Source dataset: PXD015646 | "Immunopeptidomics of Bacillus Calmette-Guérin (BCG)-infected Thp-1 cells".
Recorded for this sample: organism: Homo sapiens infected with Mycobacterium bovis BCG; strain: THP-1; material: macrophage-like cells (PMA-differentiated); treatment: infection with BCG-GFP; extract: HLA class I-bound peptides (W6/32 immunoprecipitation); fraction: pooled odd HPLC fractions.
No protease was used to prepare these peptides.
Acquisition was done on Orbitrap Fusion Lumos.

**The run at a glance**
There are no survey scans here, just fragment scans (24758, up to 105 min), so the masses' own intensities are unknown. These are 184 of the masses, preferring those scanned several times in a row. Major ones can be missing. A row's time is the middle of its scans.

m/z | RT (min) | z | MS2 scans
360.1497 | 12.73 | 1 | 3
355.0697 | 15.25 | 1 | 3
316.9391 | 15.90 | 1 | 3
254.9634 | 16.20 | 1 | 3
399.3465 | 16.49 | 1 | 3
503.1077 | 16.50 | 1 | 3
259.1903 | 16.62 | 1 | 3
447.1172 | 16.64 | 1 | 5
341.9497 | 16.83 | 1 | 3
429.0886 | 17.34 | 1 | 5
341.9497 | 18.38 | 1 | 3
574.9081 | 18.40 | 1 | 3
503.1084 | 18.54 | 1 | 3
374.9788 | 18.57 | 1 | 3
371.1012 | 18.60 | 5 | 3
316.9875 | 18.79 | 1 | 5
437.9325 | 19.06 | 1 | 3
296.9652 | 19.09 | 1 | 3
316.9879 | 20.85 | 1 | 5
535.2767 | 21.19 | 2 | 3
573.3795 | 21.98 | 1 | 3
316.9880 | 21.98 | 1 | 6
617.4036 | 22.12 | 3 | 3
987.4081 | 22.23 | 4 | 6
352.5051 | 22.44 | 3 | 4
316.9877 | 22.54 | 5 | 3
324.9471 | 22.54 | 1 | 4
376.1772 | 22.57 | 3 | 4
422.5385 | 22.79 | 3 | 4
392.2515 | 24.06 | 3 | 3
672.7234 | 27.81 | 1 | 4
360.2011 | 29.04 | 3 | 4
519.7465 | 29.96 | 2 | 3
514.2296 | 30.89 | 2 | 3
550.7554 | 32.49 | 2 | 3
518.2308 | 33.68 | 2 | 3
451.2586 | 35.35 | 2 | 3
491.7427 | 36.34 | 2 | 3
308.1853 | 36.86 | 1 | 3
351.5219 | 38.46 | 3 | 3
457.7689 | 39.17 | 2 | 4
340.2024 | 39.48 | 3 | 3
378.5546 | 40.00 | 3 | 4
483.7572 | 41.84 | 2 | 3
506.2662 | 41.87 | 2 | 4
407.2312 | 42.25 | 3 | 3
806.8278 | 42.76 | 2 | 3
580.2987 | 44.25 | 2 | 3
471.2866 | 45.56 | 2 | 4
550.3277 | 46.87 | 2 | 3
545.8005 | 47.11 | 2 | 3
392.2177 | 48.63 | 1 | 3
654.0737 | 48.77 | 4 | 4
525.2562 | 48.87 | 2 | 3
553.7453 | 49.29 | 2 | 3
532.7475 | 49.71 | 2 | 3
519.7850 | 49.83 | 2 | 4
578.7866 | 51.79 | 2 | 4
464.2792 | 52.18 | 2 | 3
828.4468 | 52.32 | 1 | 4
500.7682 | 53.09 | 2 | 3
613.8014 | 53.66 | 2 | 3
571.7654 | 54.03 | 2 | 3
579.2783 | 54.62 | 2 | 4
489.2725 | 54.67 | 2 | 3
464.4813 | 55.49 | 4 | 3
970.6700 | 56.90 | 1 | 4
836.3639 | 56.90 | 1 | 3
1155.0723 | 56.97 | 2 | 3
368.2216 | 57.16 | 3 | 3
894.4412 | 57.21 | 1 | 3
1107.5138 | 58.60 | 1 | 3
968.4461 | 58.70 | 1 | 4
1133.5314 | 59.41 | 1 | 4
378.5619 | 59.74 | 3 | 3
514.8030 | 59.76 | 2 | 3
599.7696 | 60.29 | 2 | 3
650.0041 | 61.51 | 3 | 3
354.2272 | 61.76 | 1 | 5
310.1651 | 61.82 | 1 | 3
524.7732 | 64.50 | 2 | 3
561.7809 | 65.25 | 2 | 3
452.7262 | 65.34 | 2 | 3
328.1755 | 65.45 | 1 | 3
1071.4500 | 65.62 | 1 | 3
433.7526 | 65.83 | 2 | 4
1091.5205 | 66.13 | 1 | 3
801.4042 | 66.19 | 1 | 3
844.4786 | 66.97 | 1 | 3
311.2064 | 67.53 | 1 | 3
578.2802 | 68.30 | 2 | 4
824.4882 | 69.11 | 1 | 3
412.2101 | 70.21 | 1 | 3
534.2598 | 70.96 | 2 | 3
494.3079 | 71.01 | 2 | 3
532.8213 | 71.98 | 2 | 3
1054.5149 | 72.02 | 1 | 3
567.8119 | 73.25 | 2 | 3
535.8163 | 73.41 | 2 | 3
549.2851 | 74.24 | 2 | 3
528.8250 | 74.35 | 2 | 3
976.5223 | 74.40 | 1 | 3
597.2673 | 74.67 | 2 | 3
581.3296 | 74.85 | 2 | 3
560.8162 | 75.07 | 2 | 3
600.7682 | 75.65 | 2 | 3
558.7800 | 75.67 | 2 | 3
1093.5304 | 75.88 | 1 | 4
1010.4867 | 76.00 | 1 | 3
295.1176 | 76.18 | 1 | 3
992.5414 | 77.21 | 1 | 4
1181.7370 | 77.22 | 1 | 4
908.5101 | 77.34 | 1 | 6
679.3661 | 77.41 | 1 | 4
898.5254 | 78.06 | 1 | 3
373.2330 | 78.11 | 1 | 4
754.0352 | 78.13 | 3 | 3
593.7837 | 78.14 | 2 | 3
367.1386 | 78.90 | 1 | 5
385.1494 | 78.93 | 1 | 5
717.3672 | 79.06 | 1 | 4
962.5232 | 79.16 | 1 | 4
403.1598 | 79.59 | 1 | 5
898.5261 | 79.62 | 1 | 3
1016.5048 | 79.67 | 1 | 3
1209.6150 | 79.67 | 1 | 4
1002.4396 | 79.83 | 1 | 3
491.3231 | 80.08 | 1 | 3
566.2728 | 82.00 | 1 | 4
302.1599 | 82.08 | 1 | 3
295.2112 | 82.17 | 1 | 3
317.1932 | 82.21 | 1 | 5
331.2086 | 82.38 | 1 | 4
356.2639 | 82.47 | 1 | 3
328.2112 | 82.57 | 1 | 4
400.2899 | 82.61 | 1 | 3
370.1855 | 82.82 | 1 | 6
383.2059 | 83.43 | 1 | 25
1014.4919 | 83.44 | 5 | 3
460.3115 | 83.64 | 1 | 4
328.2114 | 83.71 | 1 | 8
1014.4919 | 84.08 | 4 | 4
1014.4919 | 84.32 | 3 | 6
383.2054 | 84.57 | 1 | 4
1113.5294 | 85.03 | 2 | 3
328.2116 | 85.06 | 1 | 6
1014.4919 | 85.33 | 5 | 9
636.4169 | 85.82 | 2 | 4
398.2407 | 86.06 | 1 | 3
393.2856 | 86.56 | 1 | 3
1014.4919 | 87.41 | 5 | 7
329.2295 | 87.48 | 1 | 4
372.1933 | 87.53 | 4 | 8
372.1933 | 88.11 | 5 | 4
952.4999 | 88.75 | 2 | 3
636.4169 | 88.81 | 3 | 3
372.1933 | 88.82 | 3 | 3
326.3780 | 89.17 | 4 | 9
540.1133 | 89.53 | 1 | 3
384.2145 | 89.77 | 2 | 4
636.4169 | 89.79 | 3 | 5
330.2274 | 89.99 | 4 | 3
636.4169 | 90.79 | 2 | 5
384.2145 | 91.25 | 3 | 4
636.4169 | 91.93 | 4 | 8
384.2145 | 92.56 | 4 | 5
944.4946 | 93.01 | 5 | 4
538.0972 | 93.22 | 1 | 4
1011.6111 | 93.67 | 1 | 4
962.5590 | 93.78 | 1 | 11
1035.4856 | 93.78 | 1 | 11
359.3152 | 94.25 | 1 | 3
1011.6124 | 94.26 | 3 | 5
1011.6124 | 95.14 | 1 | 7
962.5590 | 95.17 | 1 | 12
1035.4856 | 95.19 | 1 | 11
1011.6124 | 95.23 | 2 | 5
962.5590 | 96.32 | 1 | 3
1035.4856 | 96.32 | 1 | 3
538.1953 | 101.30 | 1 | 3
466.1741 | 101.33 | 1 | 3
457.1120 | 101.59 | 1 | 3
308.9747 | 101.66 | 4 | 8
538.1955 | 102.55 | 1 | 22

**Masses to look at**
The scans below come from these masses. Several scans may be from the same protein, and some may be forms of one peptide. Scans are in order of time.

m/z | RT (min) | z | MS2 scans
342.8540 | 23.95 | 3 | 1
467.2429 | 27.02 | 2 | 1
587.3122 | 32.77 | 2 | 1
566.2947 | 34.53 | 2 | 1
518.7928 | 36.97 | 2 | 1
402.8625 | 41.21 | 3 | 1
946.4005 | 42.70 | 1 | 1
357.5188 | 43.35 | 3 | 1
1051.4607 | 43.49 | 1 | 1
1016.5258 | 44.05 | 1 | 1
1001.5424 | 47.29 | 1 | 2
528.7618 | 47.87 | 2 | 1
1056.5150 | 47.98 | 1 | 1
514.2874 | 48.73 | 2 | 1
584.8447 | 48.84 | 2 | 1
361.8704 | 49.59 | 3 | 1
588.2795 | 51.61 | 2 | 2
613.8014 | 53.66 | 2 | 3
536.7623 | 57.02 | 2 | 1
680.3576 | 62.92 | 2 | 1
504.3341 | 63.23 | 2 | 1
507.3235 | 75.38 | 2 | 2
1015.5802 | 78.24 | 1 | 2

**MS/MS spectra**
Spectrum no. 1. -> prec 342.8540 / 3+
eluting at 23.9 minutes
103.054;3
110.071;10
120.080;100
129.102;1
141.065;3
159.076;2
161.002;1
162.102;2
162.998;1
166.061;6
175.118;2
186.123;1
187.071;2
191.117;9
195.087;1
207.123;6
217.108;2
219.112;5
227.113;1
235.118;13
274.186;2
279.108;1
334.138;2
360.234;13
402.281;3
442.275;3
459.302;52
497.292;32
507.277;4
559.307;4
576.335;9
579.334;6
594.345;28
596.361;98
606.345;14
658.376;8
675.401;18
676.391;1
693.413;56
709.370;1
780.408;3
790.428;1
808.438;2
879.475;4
Putative peptide: FADPHGKRV, secure, 99%
From: CLIP-associating protein 2 (CLASP2, O75122, Homo sapiens)
Peak annotations: 274.186 y2; 402.281 y3; 459.302 y4; 596.361 y5; 693.413 y6; 808.438 y7; 879.475 y8; 219.112 b2; 334.138 b3; 442.275 y4-NH3; 579.334 y5-NH3; 676.391 y6-NH3; 790.428 y7-H2O; 191.117 a2; 159.076 int AD-CO; 186.123 int GK; 187.071 int AD; 195.087 int HG; 207.123 int PH-CO; 235.118 int PH; 576.335 int PHGKR; 110.071 imm. H; 120.080 imm. F

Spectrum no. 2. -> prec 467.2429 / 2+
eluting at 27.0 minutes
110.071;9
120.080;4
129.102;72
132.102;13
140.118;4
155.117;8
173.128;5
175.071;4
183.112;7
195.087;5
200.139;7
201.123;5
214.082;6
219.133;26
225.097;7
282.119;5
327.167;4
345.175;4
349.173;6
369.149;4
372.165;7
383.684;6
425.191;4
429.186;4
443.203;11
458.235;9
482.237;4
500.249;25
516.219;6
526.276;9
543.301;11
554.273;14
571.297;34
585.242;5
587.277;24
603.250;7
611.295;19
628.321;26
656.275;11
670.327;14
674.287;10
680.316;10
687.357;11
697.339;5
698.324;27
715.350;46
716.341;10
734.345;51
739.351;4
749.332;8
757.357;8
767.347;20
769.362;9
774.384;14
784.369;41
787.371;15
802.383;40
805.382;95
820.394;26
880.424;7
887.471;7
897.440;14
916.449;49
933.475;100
Putative peptide: KAFSHGSSL, secure, 99%
From: Zinc finger protein 302 (ZNF302, Q9NR11, Homo sapiens) (or a close relative)
Peak annotations: 132.102 y1; 219.133 y2; 500.249 y5; 587.277 y6; 734.345 y7; 805.382 y8; 200.139 b2; 571.297 b5; 628.321 b6; 715.350 b7; 802.383 b8; 201.123 y2-H2O; 345.175 y4-H2O; 482.237 y5-H2O; 716.341 y7-H2O; 787.371 y8-H2O; 183.112 b2-NH3; 554.273 b5-NH3; 611.295 b6-NH3; 697.339 b7-H2O; 698.324 b7-NH3; 349.173 b7-H2O++; 784.369 b8-H2O; 543.301 a5; 687.357 a7; 774.384 a8; 458.235 parent-H2O++; 933.475 parent; 175.071 int SS; 195.087 int HG; 225.097 int SH; 282.119 int SHG; 369.149 int SHGS; 372.165 int FSH; 429.186 int FSHG; 443.203 int AFSH; 110.071 imm. H; 120.080 imm. F

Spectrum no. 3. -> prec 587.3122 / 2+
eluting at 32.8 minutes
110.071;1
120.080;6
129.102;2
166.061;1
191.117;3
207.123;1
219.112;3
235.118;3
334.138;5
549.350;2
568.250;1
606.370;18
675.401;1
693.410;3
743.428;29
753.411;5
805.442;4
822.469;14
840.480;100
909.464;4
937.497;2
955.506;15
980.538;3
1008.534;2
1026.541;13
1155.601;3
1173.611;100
Compared with scan 1, the neutral mass is about 147.07 Da heavier. The peaks in common include that scan's b2 and b3. Shifted by that mass: scan 1's y3 to 549.350 (y4 here), y4 to 606.370 (y5 here), y5 to 743.428 (y6 here), y6 to 840.480 (y7 here), y7 to 955.506 (y8 here).
Putative peptide: FADPHGKRVF, secure, 99%
From: CLIP-associating protein 2 (CLASP2, O75122, Homo sapiens)
Peak annotations: 549.350 y4; 606.370 y5; 743.428 y6; 840.480 y7; 955.506 y8; 1026.541 y9; 219.112 b2; 334.138 b3; 568.250 b5; 909.464 b8; 1008.534 b9; 937.497 y8-H2O; 191.117 a2; 980.538 a9; 1173.611 parent; 207.123 int PH-CO; 235.118 int PH; 675.401 int PHGKRV; 110.071 imm. H; 120.080 imm. F

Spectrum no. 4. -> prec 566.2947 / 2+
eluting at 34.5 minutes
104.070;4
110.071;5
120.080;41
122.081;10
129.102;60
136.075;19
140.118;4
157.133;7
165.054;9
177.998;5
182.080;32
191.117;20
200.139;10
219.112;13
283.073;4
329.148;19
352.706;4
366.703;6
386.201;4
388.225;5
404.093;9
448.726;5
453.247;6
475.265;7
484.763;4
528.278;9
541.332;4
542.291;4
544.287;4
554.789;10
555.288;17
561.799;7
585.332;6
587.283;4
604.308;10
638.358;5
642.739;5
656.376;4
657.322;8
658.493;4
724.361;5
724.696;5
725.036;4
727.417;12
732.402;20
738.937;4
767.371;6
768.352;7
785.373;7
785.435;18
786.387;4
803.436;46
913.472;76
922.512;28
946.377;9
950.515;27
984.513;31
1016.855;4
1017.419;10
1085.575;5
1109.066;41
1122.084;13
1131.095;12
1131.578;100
Putative peptide: FAKQEKAFY, secure, 99%
From: Ankyrin repeat domain-containing protein 12 (ANKRD12, Q6UB98, Homo sapiens)
Peak annotations: 182.080 y1; 329.148 y2; 528.278 y4; 657.322 y5; 785.373 y6; 913.472 y7; 984.513 y8; 219.112 b2; 475.265 b4; 604.308 b5; 732.402 b6; 366.703 b6++; 803.436 b7; 950.515 b8; 767.371 y6-H2O; 768.352 y6-NH3; 448.726 y7-NH3++; 587.283 b5-NH3; 785.435 b7-H2O; 191.117 a2; 922.512 a8; 1131.578 parent; 200.139 int AK; 386.201 int KQE; 120.080 imm. F; 136.075 imm. Y

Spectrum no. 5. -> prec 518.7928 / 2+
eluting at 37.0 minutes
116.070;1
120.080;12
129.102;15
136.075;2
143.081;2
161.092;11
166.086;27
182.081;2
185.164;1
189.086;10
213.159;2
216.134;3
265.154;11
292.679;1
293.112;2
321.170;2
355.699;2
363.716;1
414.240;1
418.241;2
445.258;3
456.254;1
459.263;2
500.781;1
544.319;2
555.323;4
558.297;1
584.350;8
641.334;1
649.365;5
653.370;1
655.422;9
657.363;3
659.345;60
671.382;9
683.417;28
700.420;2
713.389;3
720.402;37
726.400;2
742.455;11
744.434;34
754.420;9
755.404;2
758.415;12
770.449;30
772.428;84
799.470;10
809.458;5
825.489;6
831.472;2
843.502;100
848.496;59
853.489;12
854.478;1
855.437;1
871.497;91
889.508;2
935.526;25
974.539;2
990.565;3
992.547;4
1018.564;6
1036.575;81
Putative peptide: TSKARDIVF, secure, 99%
From: TLR adapter interacting with SLC15A4 on the lysosome (TASL, Q9HAI6, Homo sapiens)
Peak annotations: 166.086 y1; 265.154 y2; 649.365 y5; 720.402 y6; 848.496 y7; 935.526 y8; 189.086 b2; 544.319 b5; 659.345 b6; 772.428 b7; 871.497 b8; 831.472 y7-NH3; 459.263 y8-H2O++; 641.334 b6-H2O; 321.170 b6-H2O++; 754.420 b7-H2O; 755.404 b7-NH3; 853.489 b8-H2O; 854.478 b8-NH3; 161.092 a2; 744.434 a7; 843.502 a8; 1036.575 parent; 185.164 int IV-CO; 213.159 int IV; 216.134 int SK; 456.254 int ARDI; 120.080 imm. F

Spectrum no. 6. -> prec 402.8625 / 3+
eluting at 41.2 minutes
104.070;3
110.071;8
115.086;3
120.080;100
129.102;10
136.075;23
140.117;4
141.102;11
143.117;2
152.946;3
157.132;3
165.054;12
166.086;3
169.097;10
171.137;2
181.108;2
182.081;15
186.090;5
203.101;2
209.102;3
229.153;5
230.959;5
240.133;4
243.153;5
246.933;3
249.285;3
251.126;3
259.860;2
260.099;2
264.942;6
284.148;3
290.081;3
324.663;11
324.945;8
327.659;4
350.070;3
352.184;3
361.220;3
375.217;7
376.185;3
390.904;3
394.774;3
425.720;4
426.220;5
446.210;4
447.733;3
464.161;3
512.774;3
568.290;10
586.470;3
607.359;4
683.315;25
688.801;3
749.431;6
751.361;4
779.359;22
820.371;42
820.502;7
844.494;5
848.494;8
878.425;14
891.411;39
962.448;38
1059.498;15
Putative peptide: FPAAHDRMVY, secure, 99%
From: Bactericidal permeability-increasing protein (BPI, P17213, Homo sapiens)
Peak annotations: 182.081 y1; 568.290 y4; 683.315 y5; 820.371 y6; 891.411 y7; 446.210 y7++; 962.448 y8; 1059.498 y9; 141.102 int PA-CO; 169.097 int PA; 181.108 int AH-CO; 209.102 int AH; 240.133 int PAA; 110.071 imm. H; 120.080 imm. F; 136.075 imm. Y

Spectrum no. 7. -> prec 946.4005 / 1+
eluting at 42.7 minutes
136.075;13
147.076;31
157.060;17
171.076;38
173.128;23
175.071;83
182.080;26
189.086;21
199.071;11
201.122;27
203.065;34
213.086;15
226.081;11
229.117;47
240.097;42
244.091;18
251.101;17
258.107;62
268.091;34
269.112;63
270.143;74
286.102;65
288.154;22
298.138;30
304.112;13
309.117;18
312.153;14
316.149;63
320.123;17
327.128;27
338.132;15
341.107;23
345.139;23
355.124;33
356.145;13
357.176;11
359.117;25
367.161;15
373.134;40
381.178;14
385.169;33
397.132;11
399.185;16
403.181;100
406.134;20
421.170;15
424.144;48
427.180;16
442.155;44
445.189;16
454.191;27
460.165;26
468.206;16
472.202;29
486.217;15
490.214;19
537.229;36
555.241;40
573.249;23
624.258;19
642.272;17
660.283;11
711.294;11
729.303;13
Putative peptide: SSIDSTSSY, probable, 95%
From: Phospholipase D1 (PLD1, Q13393, Homo sapiens)
Peak annotations: 182.080 y1; 269.112 y2; 356.145 y3; 175.071 b2; 288.154 b3; 403.181 b4; 490.214 b5; 251.101 y2-H2O; 338.132 y3-H2O; 385.169 b4-H2O; 472.202 b5-H2O; 573.249 b6-H2O; 660.283 b7-H2O; 147.076 a2; 286.102 int DST-H2O; 298.138 int SID-H2O; 304.112 int DST; 316.149 int SID; 136.075 imm. Y

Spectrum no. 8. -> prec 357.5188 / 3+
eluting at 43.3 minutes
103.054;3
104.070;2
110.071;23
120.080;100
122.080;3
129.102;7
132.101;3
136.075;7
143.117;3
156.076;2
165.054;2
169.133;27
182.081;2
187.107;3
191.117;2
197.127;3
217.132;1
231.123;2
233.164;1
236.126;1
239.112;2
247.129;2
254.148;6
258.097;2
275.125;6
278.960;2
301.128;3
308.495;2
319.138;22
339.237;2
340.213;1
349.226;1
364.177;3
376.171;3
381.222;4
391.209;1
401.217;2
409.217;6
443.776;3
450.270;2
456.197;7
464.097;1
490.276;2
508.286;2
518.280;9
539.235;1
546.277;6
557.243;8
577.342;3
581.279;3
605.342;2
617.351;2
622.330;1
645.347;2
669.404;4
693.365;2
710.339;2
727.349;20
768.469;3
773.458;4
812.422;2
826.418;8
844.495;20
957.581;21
Putative peptide: FPVGLTHHY, secure, 99%
From: ATP-dependent RNA helicase DDX51 (DDX51, Q8N8A6, Homo sapiens)
Peak annotations: 182.081 y1; 319.138 y2; 456.197 y3; 557.243 y4; 727.349 y6; 364.177 y6++; 826.418 y7; 308.495 y8+++; 401.217 b4; 301.128 y2-H2O; 539.235 y4-H2O; 217.132 a2; 169.133 int PV-CO; 197.127 int PV; 239.112 int TH; 247.129 int HH-CO; 254.148 int PVG; 275.125 int HH; 376.171 int THH; 409.217 int GLTH; 605.342 int PVGLTH; 110.071 imm. H; 120.080 imm. F; 136.075 imm. Y

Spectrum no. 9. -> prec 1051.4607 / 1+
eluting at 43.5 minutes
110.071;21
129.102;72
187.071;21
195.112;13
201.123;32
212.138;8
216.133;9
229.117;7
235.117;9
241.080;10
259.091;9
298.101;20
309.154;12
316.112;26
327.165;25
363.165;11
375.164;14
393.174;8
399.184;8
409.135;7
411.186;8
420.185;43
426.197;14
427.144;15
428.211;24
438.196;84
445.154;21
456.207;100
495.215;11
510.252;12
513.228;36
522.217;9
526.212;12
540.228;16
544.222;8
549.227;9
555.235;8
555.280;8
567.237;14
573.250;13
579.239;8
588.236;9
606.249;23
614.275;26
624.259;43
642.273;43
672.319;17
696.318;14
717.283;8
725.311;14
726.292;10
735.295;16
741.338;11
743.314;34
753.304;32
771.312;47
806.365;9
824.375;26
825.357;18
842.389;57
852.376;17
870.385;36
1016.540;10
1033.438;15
Putative peptide: (-17.03)-QSKEGEEVY, secure, 99%
From: Integrator complex subunit 1 (INTS1, Q8N201, Homo sapiens)
Peak annotations: 327.165 b3; 456.207 b4; 513.228 b5; 642.273 b6; 771.312 b7; 870.385 b8; 438.196 b4-H2O; 495.215 b5-H2O; 624.259 b6-H2O; 753.304 b7-H2O; 852.376 b8-H2O; 428.211 a4; 614.275 a6; 743.314 a7; 842.389 a8; 1033.438 parent-H2O; 298.101 int EGE-H2O; 316.112 int EGE; 445.154 int EGEE

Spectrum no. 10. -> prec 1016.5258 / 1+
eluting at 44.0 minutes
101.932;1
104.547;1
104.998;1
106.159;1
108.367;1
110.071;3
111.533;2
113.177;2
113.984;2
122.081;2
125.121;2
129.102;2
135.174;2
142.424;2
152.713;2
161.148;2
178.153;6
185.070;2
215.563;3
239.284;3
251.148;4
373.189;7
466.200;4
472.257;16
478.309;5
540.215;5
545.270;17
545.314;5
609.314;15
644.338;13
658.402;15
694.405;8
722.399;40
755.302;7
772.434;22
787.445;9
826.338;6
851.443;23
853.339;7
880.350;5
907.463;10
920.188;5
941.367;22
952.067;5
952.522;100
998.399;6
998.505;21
Putative peptide: M(+15.99)PKVHIEF, secure, 99%
From: Vigilin (HDLBP, Q00341, Homo sapiens)
Peak annotations: 545.270 y4; 644.338 y5; 772.434 y6; 373.189 b3; 472.257 b4; 609.314 b5; 722.399 b6; 851.443 b7; 545.314 b5-CH4SO; 658.402 b6-CH4SO; 787.445 b7-CH4SO; 694.405 a6; 952.522 parent-CH4SO; 998.505 parent-H2O; 478.309 int KVHI; 110.071 imm. H

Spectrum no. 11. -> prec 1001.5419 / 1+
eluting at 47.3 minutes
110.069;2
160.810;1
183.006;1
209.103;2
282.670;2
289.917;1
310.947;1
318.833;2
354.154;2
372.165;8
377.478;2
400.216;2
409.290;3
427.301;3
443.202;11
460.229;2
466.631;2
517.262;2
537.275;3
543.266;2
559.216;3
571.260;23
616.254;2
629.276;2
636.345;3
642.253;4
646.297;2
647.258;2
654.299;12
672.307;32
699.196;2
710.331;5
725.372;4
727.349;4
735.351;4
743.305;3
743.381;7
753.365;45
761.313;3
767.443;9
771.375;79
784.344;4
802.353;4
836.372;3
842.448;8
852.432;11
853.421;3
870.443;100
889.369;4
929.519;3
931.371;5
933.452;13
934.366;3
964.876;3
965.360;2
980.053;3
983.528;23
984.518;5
Putative peptide: FSHAQTVVL, secure, 99%
From: Small ribosomal subunit protein eS27 (RPS27, P42677, Homo sapiens) (or a close relative)
Peak annotations: 767.443 y7; 372.165 b3; 443.202 b4; 571.260 b5; 672.307 b6; 771.375 b7; 870.443 b8; 654.299 b6-H2O; 753.365 b7-H2O; 852.432 b8-H2O; 853.421 b8-NH3; 543.266 a5; 743.381 a7; 842.448 a8; 983.528 parent-H2O; 984.518 parent-NH3; 209.103 int HA; 400.216 int AQTV; 110.069 imm. H

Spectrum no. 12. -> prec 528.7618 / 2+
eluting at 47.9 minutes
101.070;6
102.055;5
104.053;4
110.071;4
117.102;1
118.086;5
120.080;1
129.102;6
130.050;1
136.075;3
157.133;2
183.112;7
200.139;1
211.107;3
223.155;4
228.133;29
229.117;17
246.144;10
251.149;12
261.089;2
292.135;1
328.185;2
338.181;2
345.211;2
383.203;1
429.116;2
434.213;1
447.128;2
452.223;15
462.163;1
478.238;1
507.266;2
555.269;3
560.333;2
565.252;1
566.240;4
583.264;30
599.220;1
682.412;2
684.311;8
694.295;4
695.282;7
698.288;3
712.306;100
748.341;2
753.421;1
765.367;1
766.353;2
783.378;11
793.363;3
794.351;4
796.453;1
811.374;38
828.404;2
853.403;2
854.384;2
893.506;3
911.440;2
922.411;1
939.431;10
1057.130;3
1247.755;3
Putative peptide: HLSNMEVQV, secure, 99%
From: Nucleoprotein TPR (TPR, P12270, Homo sapiens)
Peak annotations: 118.086 y1; 246.144 y2; 345.211 y3; 251.149 b2; 338.181 b3; 452.223 b4; 583.264 b5; 292.135 b5++; 712.306 b6; 811.374 b7; 939.431 b8; 228.133 y2-H2O; 229.117 y2-NH3; 328.185 y3-NH3; 434.213 b4-H2O; 565.252 b5-H2O; 566.240 b5-NH3; 694.295 b6-H2O; 695.282 b6-NH3; 793.363 b7-H2O; 794.351 b7-NH3; 922.411 b8-NH3; 223.155 a2; 555.269 a5; 684.311 a6; 783.378 a7; 911.440 a8; 261.089 int ME; 462.163 int SNME; 101.070 imm. Q; 102.055 imm. E; 104.053 imm. M; 110.071 imm. H

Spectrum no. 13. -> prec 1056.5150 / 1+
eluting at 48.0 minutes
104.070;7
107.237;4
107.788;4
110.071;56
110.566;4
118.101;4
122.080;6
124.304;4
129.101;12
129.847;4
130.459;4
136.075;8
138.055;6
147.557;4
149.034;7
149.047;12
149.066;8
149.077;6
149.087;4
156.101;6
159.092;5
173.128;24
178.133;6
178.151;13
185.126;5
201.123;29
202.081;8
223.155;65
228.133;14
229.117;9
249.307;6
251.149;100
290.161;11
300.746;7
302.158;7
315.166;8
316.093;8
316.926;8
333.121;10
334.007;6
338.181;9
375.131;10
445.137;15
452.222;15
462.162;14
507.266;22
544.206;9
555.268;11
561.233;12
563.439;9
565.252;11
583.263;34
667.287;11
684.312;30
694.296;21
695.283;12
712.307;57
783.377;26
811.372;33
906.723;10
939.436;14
Same neutral mass as scan 12, in a different charge state and at about the same time. The peaks in common include that scan's b2, b3, b4, b5, b6, b7 and b8.
Putative peptide: HLSNMEVQV, secure, 99%
From: Nucleoprotein TPR (TPR, P12270, Homo sapiens)
Peak annotations: 251.149 b2; 338.181 b3; 452.222 b4; 583.263 b5; 712.307 b6; 811.372 b7; 939.436 b8; 228.133 y2-H2O; 565.252 b5-H2O; 694.296 b6-H2O; 695.283 b6-NH3; 223.155 a2; 555.268 a5; 684.312 a6; 783.377 a7; 173.128 int LS-CO; 201.123 int LS; 202.081 int SN; 229.117 int EV; 315.166 int LSN; 333.121 int SNM; 375.131 int NME; 462.162 int SNME; 110.071 imm. H

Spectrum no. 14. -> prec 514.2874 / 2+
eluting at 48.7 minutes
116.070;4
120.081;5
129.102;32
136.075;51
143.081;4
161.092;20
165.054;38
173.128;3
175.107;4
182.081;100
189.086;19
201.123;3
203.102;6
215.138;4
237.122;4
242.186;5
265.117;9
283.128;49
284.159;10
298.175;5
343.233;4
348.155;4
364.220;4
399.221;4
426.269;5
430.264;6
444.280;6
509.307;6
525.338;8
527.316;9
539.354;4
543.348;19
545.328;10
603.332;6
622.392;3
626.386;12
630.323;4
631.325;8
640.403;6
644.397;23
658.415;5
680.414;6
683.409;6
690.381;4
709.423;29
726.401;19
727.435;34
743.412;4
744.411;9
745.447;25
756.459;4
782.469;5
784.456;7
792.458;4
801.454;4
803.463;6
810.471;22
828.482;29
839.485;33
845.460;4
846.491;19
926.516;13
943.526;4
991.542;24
Putative peptide: TSIKLTTTY, secure, 99%
From: HMG domain-containing protein 3 (HMGXB3, Q12766, Homo sapiens)
Peak annotations: 182.081 y1; 283.128 y2; 726.401 y6; 839.485 y7; 926.516 y8; 189.086 b2; 430.264 b4; 543.348 b5; 644.397 b6; 745.447 b7; 846.491 b8; 265.117 y2-H2O; 284.159 b3-H2O; 525.338 b5-H2O; 626.386 b6-H2O; 727.435 b7-H2O; 364.220 b7-H2O++; 828.482 b8-H2O; 161.092 a2; 173.128 int SI-CO; 175.107 int TT-CO; 201.123 int SI; 203.102 int TT; 215.138 int LT; 242.186 int IK; 343.233 int KLT; 444.280 int KLTT; 136.075 imm. Y

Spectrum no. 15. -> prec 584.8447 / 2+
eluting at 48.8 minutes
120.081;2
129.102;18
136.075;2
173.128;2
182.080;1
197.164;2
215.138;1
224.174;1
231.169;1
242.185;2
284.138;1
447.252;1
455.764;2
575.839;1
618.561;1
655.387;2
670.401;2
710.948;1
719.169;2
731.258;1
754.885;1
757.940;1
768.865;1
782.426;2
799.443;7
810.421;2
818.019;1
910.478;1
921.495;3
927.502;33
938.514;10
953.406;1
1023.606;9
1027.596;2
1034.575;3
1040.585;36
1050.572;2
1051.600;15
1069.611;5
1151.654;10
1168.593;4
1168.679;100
Putative peptide: KLQERPWLV, secure, 99%
From: 4'-phosphopantetheine phosphatase (PANK4, Q9NVE7, Homo sapiens)
Peak annotations: 231.169 y2; 670.401 y5; 799.443 y6; 927.502 y7; 1040.585 y8; 242.185 b2; 655.387 b5; 938.514 b7; 1051.600 b8; 910.478 y7-NH3; 224.174 b2-H2O; 921.495 b7-NH3; 1034.575 b8-NH3; 1023.606 a8; 575.839 parent-H2O++; 1168.679 parent; 284.138 int PW

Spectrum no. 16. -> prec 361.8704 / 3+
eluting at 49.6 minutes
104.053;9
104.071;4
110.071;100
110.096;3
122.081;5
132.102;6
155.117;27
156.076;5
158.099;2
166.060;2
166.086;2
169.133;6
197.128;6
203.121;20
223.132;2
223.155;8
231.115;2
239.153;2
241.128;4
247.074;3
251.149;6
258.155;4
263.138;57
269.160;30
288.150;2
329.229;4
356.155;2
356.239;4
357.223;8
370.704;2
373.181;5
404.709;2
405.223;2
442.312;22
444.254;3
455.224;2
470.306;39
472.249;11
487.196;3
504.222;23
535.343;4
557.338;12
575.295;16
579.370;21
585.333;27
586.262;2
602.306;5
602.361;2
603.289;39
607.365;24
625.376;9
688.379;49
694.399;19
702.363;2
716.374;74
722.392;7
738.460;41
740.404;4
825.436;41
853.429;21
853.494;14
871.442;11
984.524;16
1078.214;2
Putative peptide: VMDTRVIHI, secure, 99%
From: Cyclic AMP-dependent transcription factor ATF-6 beta (ATF6B, Q99941, Homo sapiens)
Peak annotations: 132.102 y1; 269.160 y2; 738.460 y6; 853.494 y7; 984.524 y8; 231.115 b2; 603.289 b5; 702.363 b6; 251.149 y2-H2O; 586.262 b5-NH3; 203.121 a2; 575.295 a5; 357.223 int TRV; 373.181 int DTR; 470.306 int TRVI; 472.249 int DTRV; 504.222 int MDTR; 104.053 imm. M; 110.071 imm. H

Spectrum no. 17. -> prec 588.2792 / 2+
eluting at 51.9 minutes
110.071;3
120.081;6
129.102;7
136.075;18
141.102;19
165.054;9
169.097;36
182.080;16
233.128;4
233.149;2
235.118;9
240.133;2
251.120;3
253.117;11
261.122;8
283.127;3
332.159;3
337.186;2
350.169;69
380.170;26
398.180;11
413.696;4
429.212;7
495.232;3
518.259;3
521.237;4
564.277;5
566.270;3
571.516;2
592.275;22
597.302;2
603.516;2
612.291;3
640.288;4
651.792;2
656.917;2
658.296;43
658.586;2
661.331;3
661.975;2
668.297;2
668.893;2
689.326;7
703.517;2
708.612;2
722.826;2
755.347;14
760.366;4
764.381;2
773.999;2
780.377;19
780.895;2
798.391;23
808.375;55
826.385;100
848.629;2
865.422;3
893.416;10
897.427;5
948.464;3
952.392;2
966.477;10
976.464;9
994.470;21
Putative peptide: HPYPYPAPAY, secure, 99%
From: Lysine-specific demethylase 6B (KDM6B, O15054, Homo sapiens)
Peak annotations: 182.080 y1; 253.117 y2; 350.169 y3; 518.259 y5; 235.118 b2; 398.180 b3; 495.232 b4; 658.296 b5; 755.347 b6; 826.385 b7; 413.696 b7++; 994.470 b9; 332.159 y3-H2O; 380.170 b3-H2O; 640.288 b5-H2O; 808.375 b7-H2O; 976.464 b9-H2O; 798.391 a7; 966.477 a9; 141.102 int PA-CO; 169.097 int PA; 233.128 int PY-CO; 240.133 int APA; 261.122 int PY; 337.186 int PAPA; 429.212 int PYPA; 521.237 int PYPY; 597.302 int PYPAPA; 689.326 int PYPYPA; 110.071 imm. H; 136.075 imm. Y

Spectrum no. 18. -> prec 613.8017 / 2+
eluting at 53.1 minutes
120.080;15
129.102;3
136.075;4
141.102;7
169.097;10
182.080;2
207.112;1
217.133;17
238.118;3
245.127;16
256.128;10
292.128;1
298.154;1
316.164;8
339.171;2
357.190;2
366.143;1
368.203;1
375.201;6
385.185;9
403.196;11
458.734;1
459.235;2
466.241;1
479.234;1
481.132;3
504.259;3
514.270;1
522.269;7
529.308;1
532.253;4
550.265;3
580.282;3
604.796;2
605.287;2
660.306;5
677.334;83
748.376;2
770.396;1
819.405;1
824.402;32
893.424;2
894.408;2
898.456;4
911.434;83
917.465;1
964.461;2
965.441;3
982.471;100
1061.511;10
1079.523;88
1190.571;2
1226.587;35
Putative peptide: FPASFPNRQY, secure, 99%
From: Signal peptide peptidase (HM13, Q8TCT9, Homo sapiens)
Peak annotations: 182.080 y1; 466.241 y3; 580.282 y4; 677.334 y5; 339.171 y5++; 824.402 y6; 911.434 y7; 982.471 y8; 1079.523 y9; 245.127 b2; 316.164 b3; 403.196 b4; 550.265 b5; 917.465 b8; 459.235 b8++; 292.128 y2-H2O; 660.306 y5-NH3; 893.424 y7-H2O; 894.408 y7-NH3; 964.461 y8-H2O; 965.441 y8-NH3; 1061.511 y9-H2O; 298.154 b3-H2O; 385.185 b4-H2O; 532.253 b5-H2O; 217.133 a2; 375.201 a4; 522.269 a5; 604.796 parent-H2O++; 605.287 parent-NH3++; 1226.587 parent; 141.102 int PA-CO; 169.097 int PA; 238.118 int PAS-H2O; 256.128 int PAS; 368.203 int PNR; 120.080 imm. F; 136.075 imm. Y

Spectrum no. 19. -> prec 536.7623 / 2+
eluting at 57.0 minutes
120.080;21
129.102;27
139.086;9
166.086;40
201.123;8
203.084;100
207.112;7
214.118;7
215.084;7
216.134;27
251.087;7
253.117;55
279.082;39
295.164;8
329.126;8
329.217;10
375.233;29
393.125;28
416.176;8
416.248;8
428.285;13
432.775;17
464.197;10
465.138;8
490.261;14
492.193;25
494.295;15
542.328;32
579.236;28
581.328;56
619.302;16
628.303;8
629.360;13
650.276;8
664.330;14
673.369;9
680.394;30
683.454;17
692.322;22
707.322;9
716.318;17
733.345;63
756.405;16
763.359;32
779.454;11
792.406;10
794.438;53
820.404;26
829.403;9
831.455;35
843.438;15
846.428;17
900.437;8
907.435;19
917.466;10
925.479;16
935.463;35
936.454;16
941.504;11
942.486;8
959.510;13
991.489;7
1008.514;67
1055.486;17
Putative peptide: M(+15.99)MNVSKISF, probable, 90%; else MM(+15.99)NVSKISF, outside chance, 5%
Localization is not certain.
From: Sodium-coupled neutral amino acid symporter 2 (SLC38A2, Q96QD8, Homo sapiens)
Peak annotations under the best match: 166.086 y1; 253.117 y2; 494.295 y4; 581.328 y5; 680.394 y6; 794.438 y7; 925.479 y8; 279.082 b2; 393.125 b3; 492.193 b4; 707.322 b6; 820.404 b7; 907.435 b8; 215.084 b2-CH4SO; 329.126 b3-CH4SO; 756.405 b7-CH4SO; 843.438 b8-CH4SO; 251.087 a2; 464.197 a4; 792.406 a7; 329.217 int SKI; 416.248 int SKIS; 428.285 int VSKI; 120.080 imm. F

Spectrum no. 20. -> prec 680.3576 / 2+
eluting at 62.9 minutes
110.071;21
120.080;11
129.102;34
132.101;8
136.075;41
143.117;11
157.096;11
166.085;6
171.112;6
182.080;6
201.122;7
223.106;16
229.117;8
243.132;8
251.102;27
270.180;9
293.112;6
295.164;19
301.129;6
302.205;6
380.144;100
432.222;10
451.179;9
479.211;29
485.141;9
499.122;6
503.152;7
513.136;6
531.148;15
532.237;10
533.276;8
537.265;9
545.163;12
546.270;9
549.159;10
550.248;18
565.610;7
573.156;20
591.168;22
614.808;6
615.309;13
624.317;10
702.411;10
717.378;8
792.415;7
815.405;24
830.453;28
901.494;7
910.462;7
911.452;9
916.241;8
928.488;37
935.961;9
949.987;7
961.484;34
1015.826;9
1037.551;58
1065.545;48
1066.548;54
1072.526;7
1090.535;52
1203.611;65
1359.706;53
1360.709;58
Putative peptide: GVLEMERLHYI, secure, 99%
From: Solute carrier family 15 member 3 (SLC15A3, Q8IY34, Homo sapiens)
Peak annotations: 132.101 y1; 295.164 y2; 432.222 y3; 830.453 y6; 961.484 y7; 1090.535 y8; 1203.611 y9; 157.096 b2; 270.180 b3; 815.405 b7; 928.488 b8; 1065.545 b9; 533.276 b9++; 614.808 b10++; 1072.526 y8-H2O; 129.102 a2; 1037.551 a9; 1359.706 parent; 110.071 imm. H; 136.075 imm. Y; 1066.548 b9 13C; 1360.709 parent 13C

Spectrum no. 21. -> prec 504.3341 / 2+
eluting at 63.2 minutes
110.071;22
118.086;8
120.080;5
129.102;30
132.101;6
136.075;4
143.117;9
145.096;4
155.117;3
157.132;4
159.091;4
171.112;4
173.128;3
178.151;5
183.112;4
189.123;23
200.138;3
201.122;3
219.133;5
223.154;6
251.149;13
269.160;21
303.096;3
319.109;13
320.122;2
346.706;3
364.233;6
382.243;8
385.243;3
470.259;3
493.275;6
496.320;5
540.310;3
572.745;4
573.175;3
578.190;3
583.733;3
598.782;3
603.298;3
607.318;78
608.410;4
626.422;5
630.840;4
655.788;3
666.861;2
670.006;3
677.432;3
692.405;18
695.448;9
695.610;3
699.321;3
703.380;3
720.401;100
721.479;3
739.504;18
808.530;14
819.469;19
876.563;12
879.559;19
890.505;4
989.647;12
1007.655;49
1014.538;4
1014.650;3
Putative peptide: KALSIILHL, secure, 99%
From: Protein fem-1 homolog C (FEM1C, Q96JP0, Homo sapiens)
Peak annotations: 132.101 y1; 269.160 y2; 382.243 y3; 608.410 y5; 695.448 y6; 808.530 y7; 879.559 y8; 200.138 b2; 626.422 b6; 739.504 b7; 876.563 b8; 251.149 y2-H2O; 364.233 y3-H2O; 677.432 y6-H2O; 183.112 b2-NH3; 1007.655 parent; 385.243 int ALSI; 110.071 imm. H

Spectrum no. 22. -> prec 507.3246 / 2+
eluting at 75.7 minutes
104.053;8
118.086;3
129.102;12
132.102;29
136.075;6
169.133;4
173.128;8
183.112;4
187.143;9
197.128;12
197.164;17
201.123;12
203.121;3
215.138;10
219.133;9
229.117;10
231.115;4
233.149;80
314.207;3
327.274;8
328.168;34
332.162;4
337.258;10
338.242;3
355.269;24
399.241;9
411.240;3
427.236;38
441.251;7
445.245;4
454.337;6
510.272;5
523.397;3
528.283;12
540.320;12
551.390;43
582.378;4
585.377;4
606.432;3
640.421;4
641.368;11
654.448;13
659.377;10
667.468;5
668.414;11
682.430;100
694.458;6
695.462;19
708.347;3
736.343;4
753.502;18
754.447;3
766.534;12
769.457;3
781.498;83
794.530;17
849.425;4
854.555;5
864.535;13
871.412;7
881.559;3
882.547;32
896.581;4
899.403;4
Putative peptide: KILPVMVTL, secure, 99%
From: Solute carrier family 15 member 3 (SLC15A3, Q8IY34, Homo sapiens)
Peak annotations: 132.102 y1; 233.149 y2; 659.377 y6; 355.269 b3; 551.390 b5; 682.430 b6; 781.498 b7; 882.547 b8; 215.138 y2-H2O; 314.207 y3-H2O; 445.245 y4-H2O; 641.368 y6-H2O; 754.447 y7-H2O; 337.258 b3-H2O; 338.242 b3-NH3; 864.535 b8-H2O; 327.274 a3; 523.397 a5; 753.502 a7; 854.555 a8; 169.133 int PV-CO; 173.128 int VT-CO; 183.112 int VT-H2O; 197.128 int PV; 201.123 int VT; 203.121 int VM-CO; 231.115 int VM; 328.168 int PVM; 332.162 int MVT; 427.236 int PVMV; 441.251 int LPVM; 528.283 int PVMVT; 104.053 imm. M

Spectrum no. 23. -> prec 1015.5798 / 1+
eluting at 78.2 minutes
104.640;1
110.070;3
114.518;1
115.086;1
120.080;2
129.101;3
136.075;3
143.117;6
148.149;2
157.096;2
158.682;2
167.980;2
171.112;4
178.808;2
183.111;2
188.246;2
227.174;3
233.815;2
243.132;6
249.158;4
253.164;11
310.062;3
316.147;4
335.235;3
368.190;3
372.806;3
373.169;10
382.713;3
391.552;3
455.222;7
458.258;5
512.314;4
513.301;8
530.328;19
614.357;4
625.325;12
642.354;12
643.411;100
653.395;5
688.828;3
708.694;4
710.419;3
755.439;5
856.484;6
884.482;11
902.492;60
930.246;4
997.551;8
Putative peptide: GLSDLRLEL, probable, 95%
From: Exocyst complex component 4 (EXOC4, Q96A65, Homo sapiens)
Peak annotations: 530.328 y4; 643.411 y5; 171.112 b2; 373.169 b4; 642.354 b6; 755.439 b7; 884.482 b8; 243.132 y2-H2O; 512.314 y4-H2O; 513.301 y4-NH3; 625.325 b6-NH3; 143.117 a2; 614.357 a6; 856.484 a8; 316.147 int LSD

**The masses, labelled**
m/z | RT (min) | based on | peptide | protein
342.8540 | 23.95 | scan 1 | FADPHGKRV | CLASP2
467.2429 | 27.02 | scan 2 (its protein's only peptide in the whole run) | KAFSHGSSL | ZNF302 (or a close relative) (rests on one peptide)
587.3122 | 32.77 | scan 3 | FADPHGKRVF | CLASP2
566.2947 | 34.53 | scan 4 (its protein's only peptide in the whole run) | FAKQEKAFY | ANKRD12 (rests on one peptide)
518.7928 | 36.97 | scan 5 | TSKARDIVF | TASL
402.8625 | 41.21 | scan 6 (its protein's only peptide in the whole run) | FPAAHDRMVY | BPI (rests on one peptide)
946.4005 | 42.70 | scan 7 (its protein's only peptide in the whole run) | SSIDSTSSY | PLD1 (rests on one peptide)
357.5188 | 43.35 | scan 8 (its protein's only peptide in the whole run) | FPVGLTHHY | DDX51 (rests on one peptide)
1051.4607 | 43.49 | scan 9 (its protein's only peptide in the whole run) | (-17.03)-QSKEGEEVY | INTS1 (rests on one peptide)
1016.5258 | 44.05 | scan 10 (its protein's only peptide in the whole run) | M(+15.99)PKVHIEF | HDLBP (rests on one peptide)
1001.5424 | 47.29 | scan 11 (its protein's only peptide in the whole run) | FSHAQTVVL | RPS27 (or a close relative) (rests on one peptide)
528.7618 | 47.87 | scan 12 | HLSNMEVQV | TPR
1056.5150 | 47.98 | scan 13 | HLSNMEVQV | TPR
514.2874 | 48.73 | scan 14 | TSIKLTTTY | HMGXB3
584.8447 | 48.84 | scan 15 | KLQERPWLV | PANK4
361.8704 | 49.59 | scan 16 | VMDTRVIHI | ATF6B
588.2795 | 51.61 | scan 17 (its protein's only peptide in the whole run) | HPYPYPAPAY | KDM6B (rests on one peptide)
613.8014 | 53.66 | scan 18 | FPASFPNRQY | HM13
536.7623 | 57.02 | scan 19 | M(+15.99)MNVSKISF (site uncertain) | SLC38A2
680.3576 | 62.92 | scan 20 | GVLEMERLHYI | SLC15A3
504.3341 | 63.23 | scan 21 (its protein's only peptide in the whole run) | KALSIILHL | FEM1C (rests on one peptide)
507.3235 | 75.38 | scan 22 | KILPVMVTL | SLC15A3
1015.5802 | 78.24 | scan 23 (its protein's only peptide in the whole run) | GLSDLRLEL | EXOC4 (rests on one peptide)

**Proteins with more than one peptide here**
- Scans 1 and 3: 2 peptides of CLIP-associating protein 2 (CLASP2, O75122, Homo sapiens). These scans cover residues 703-712 of its 1294 residues.
- Scans 20 and 22: 2 peptides of Solute carrier family 15 member 3 (SLC15A3, Q8IY34, Homo sapiens). These scans cover residues 315-323 and 426-436 of its 581 residues.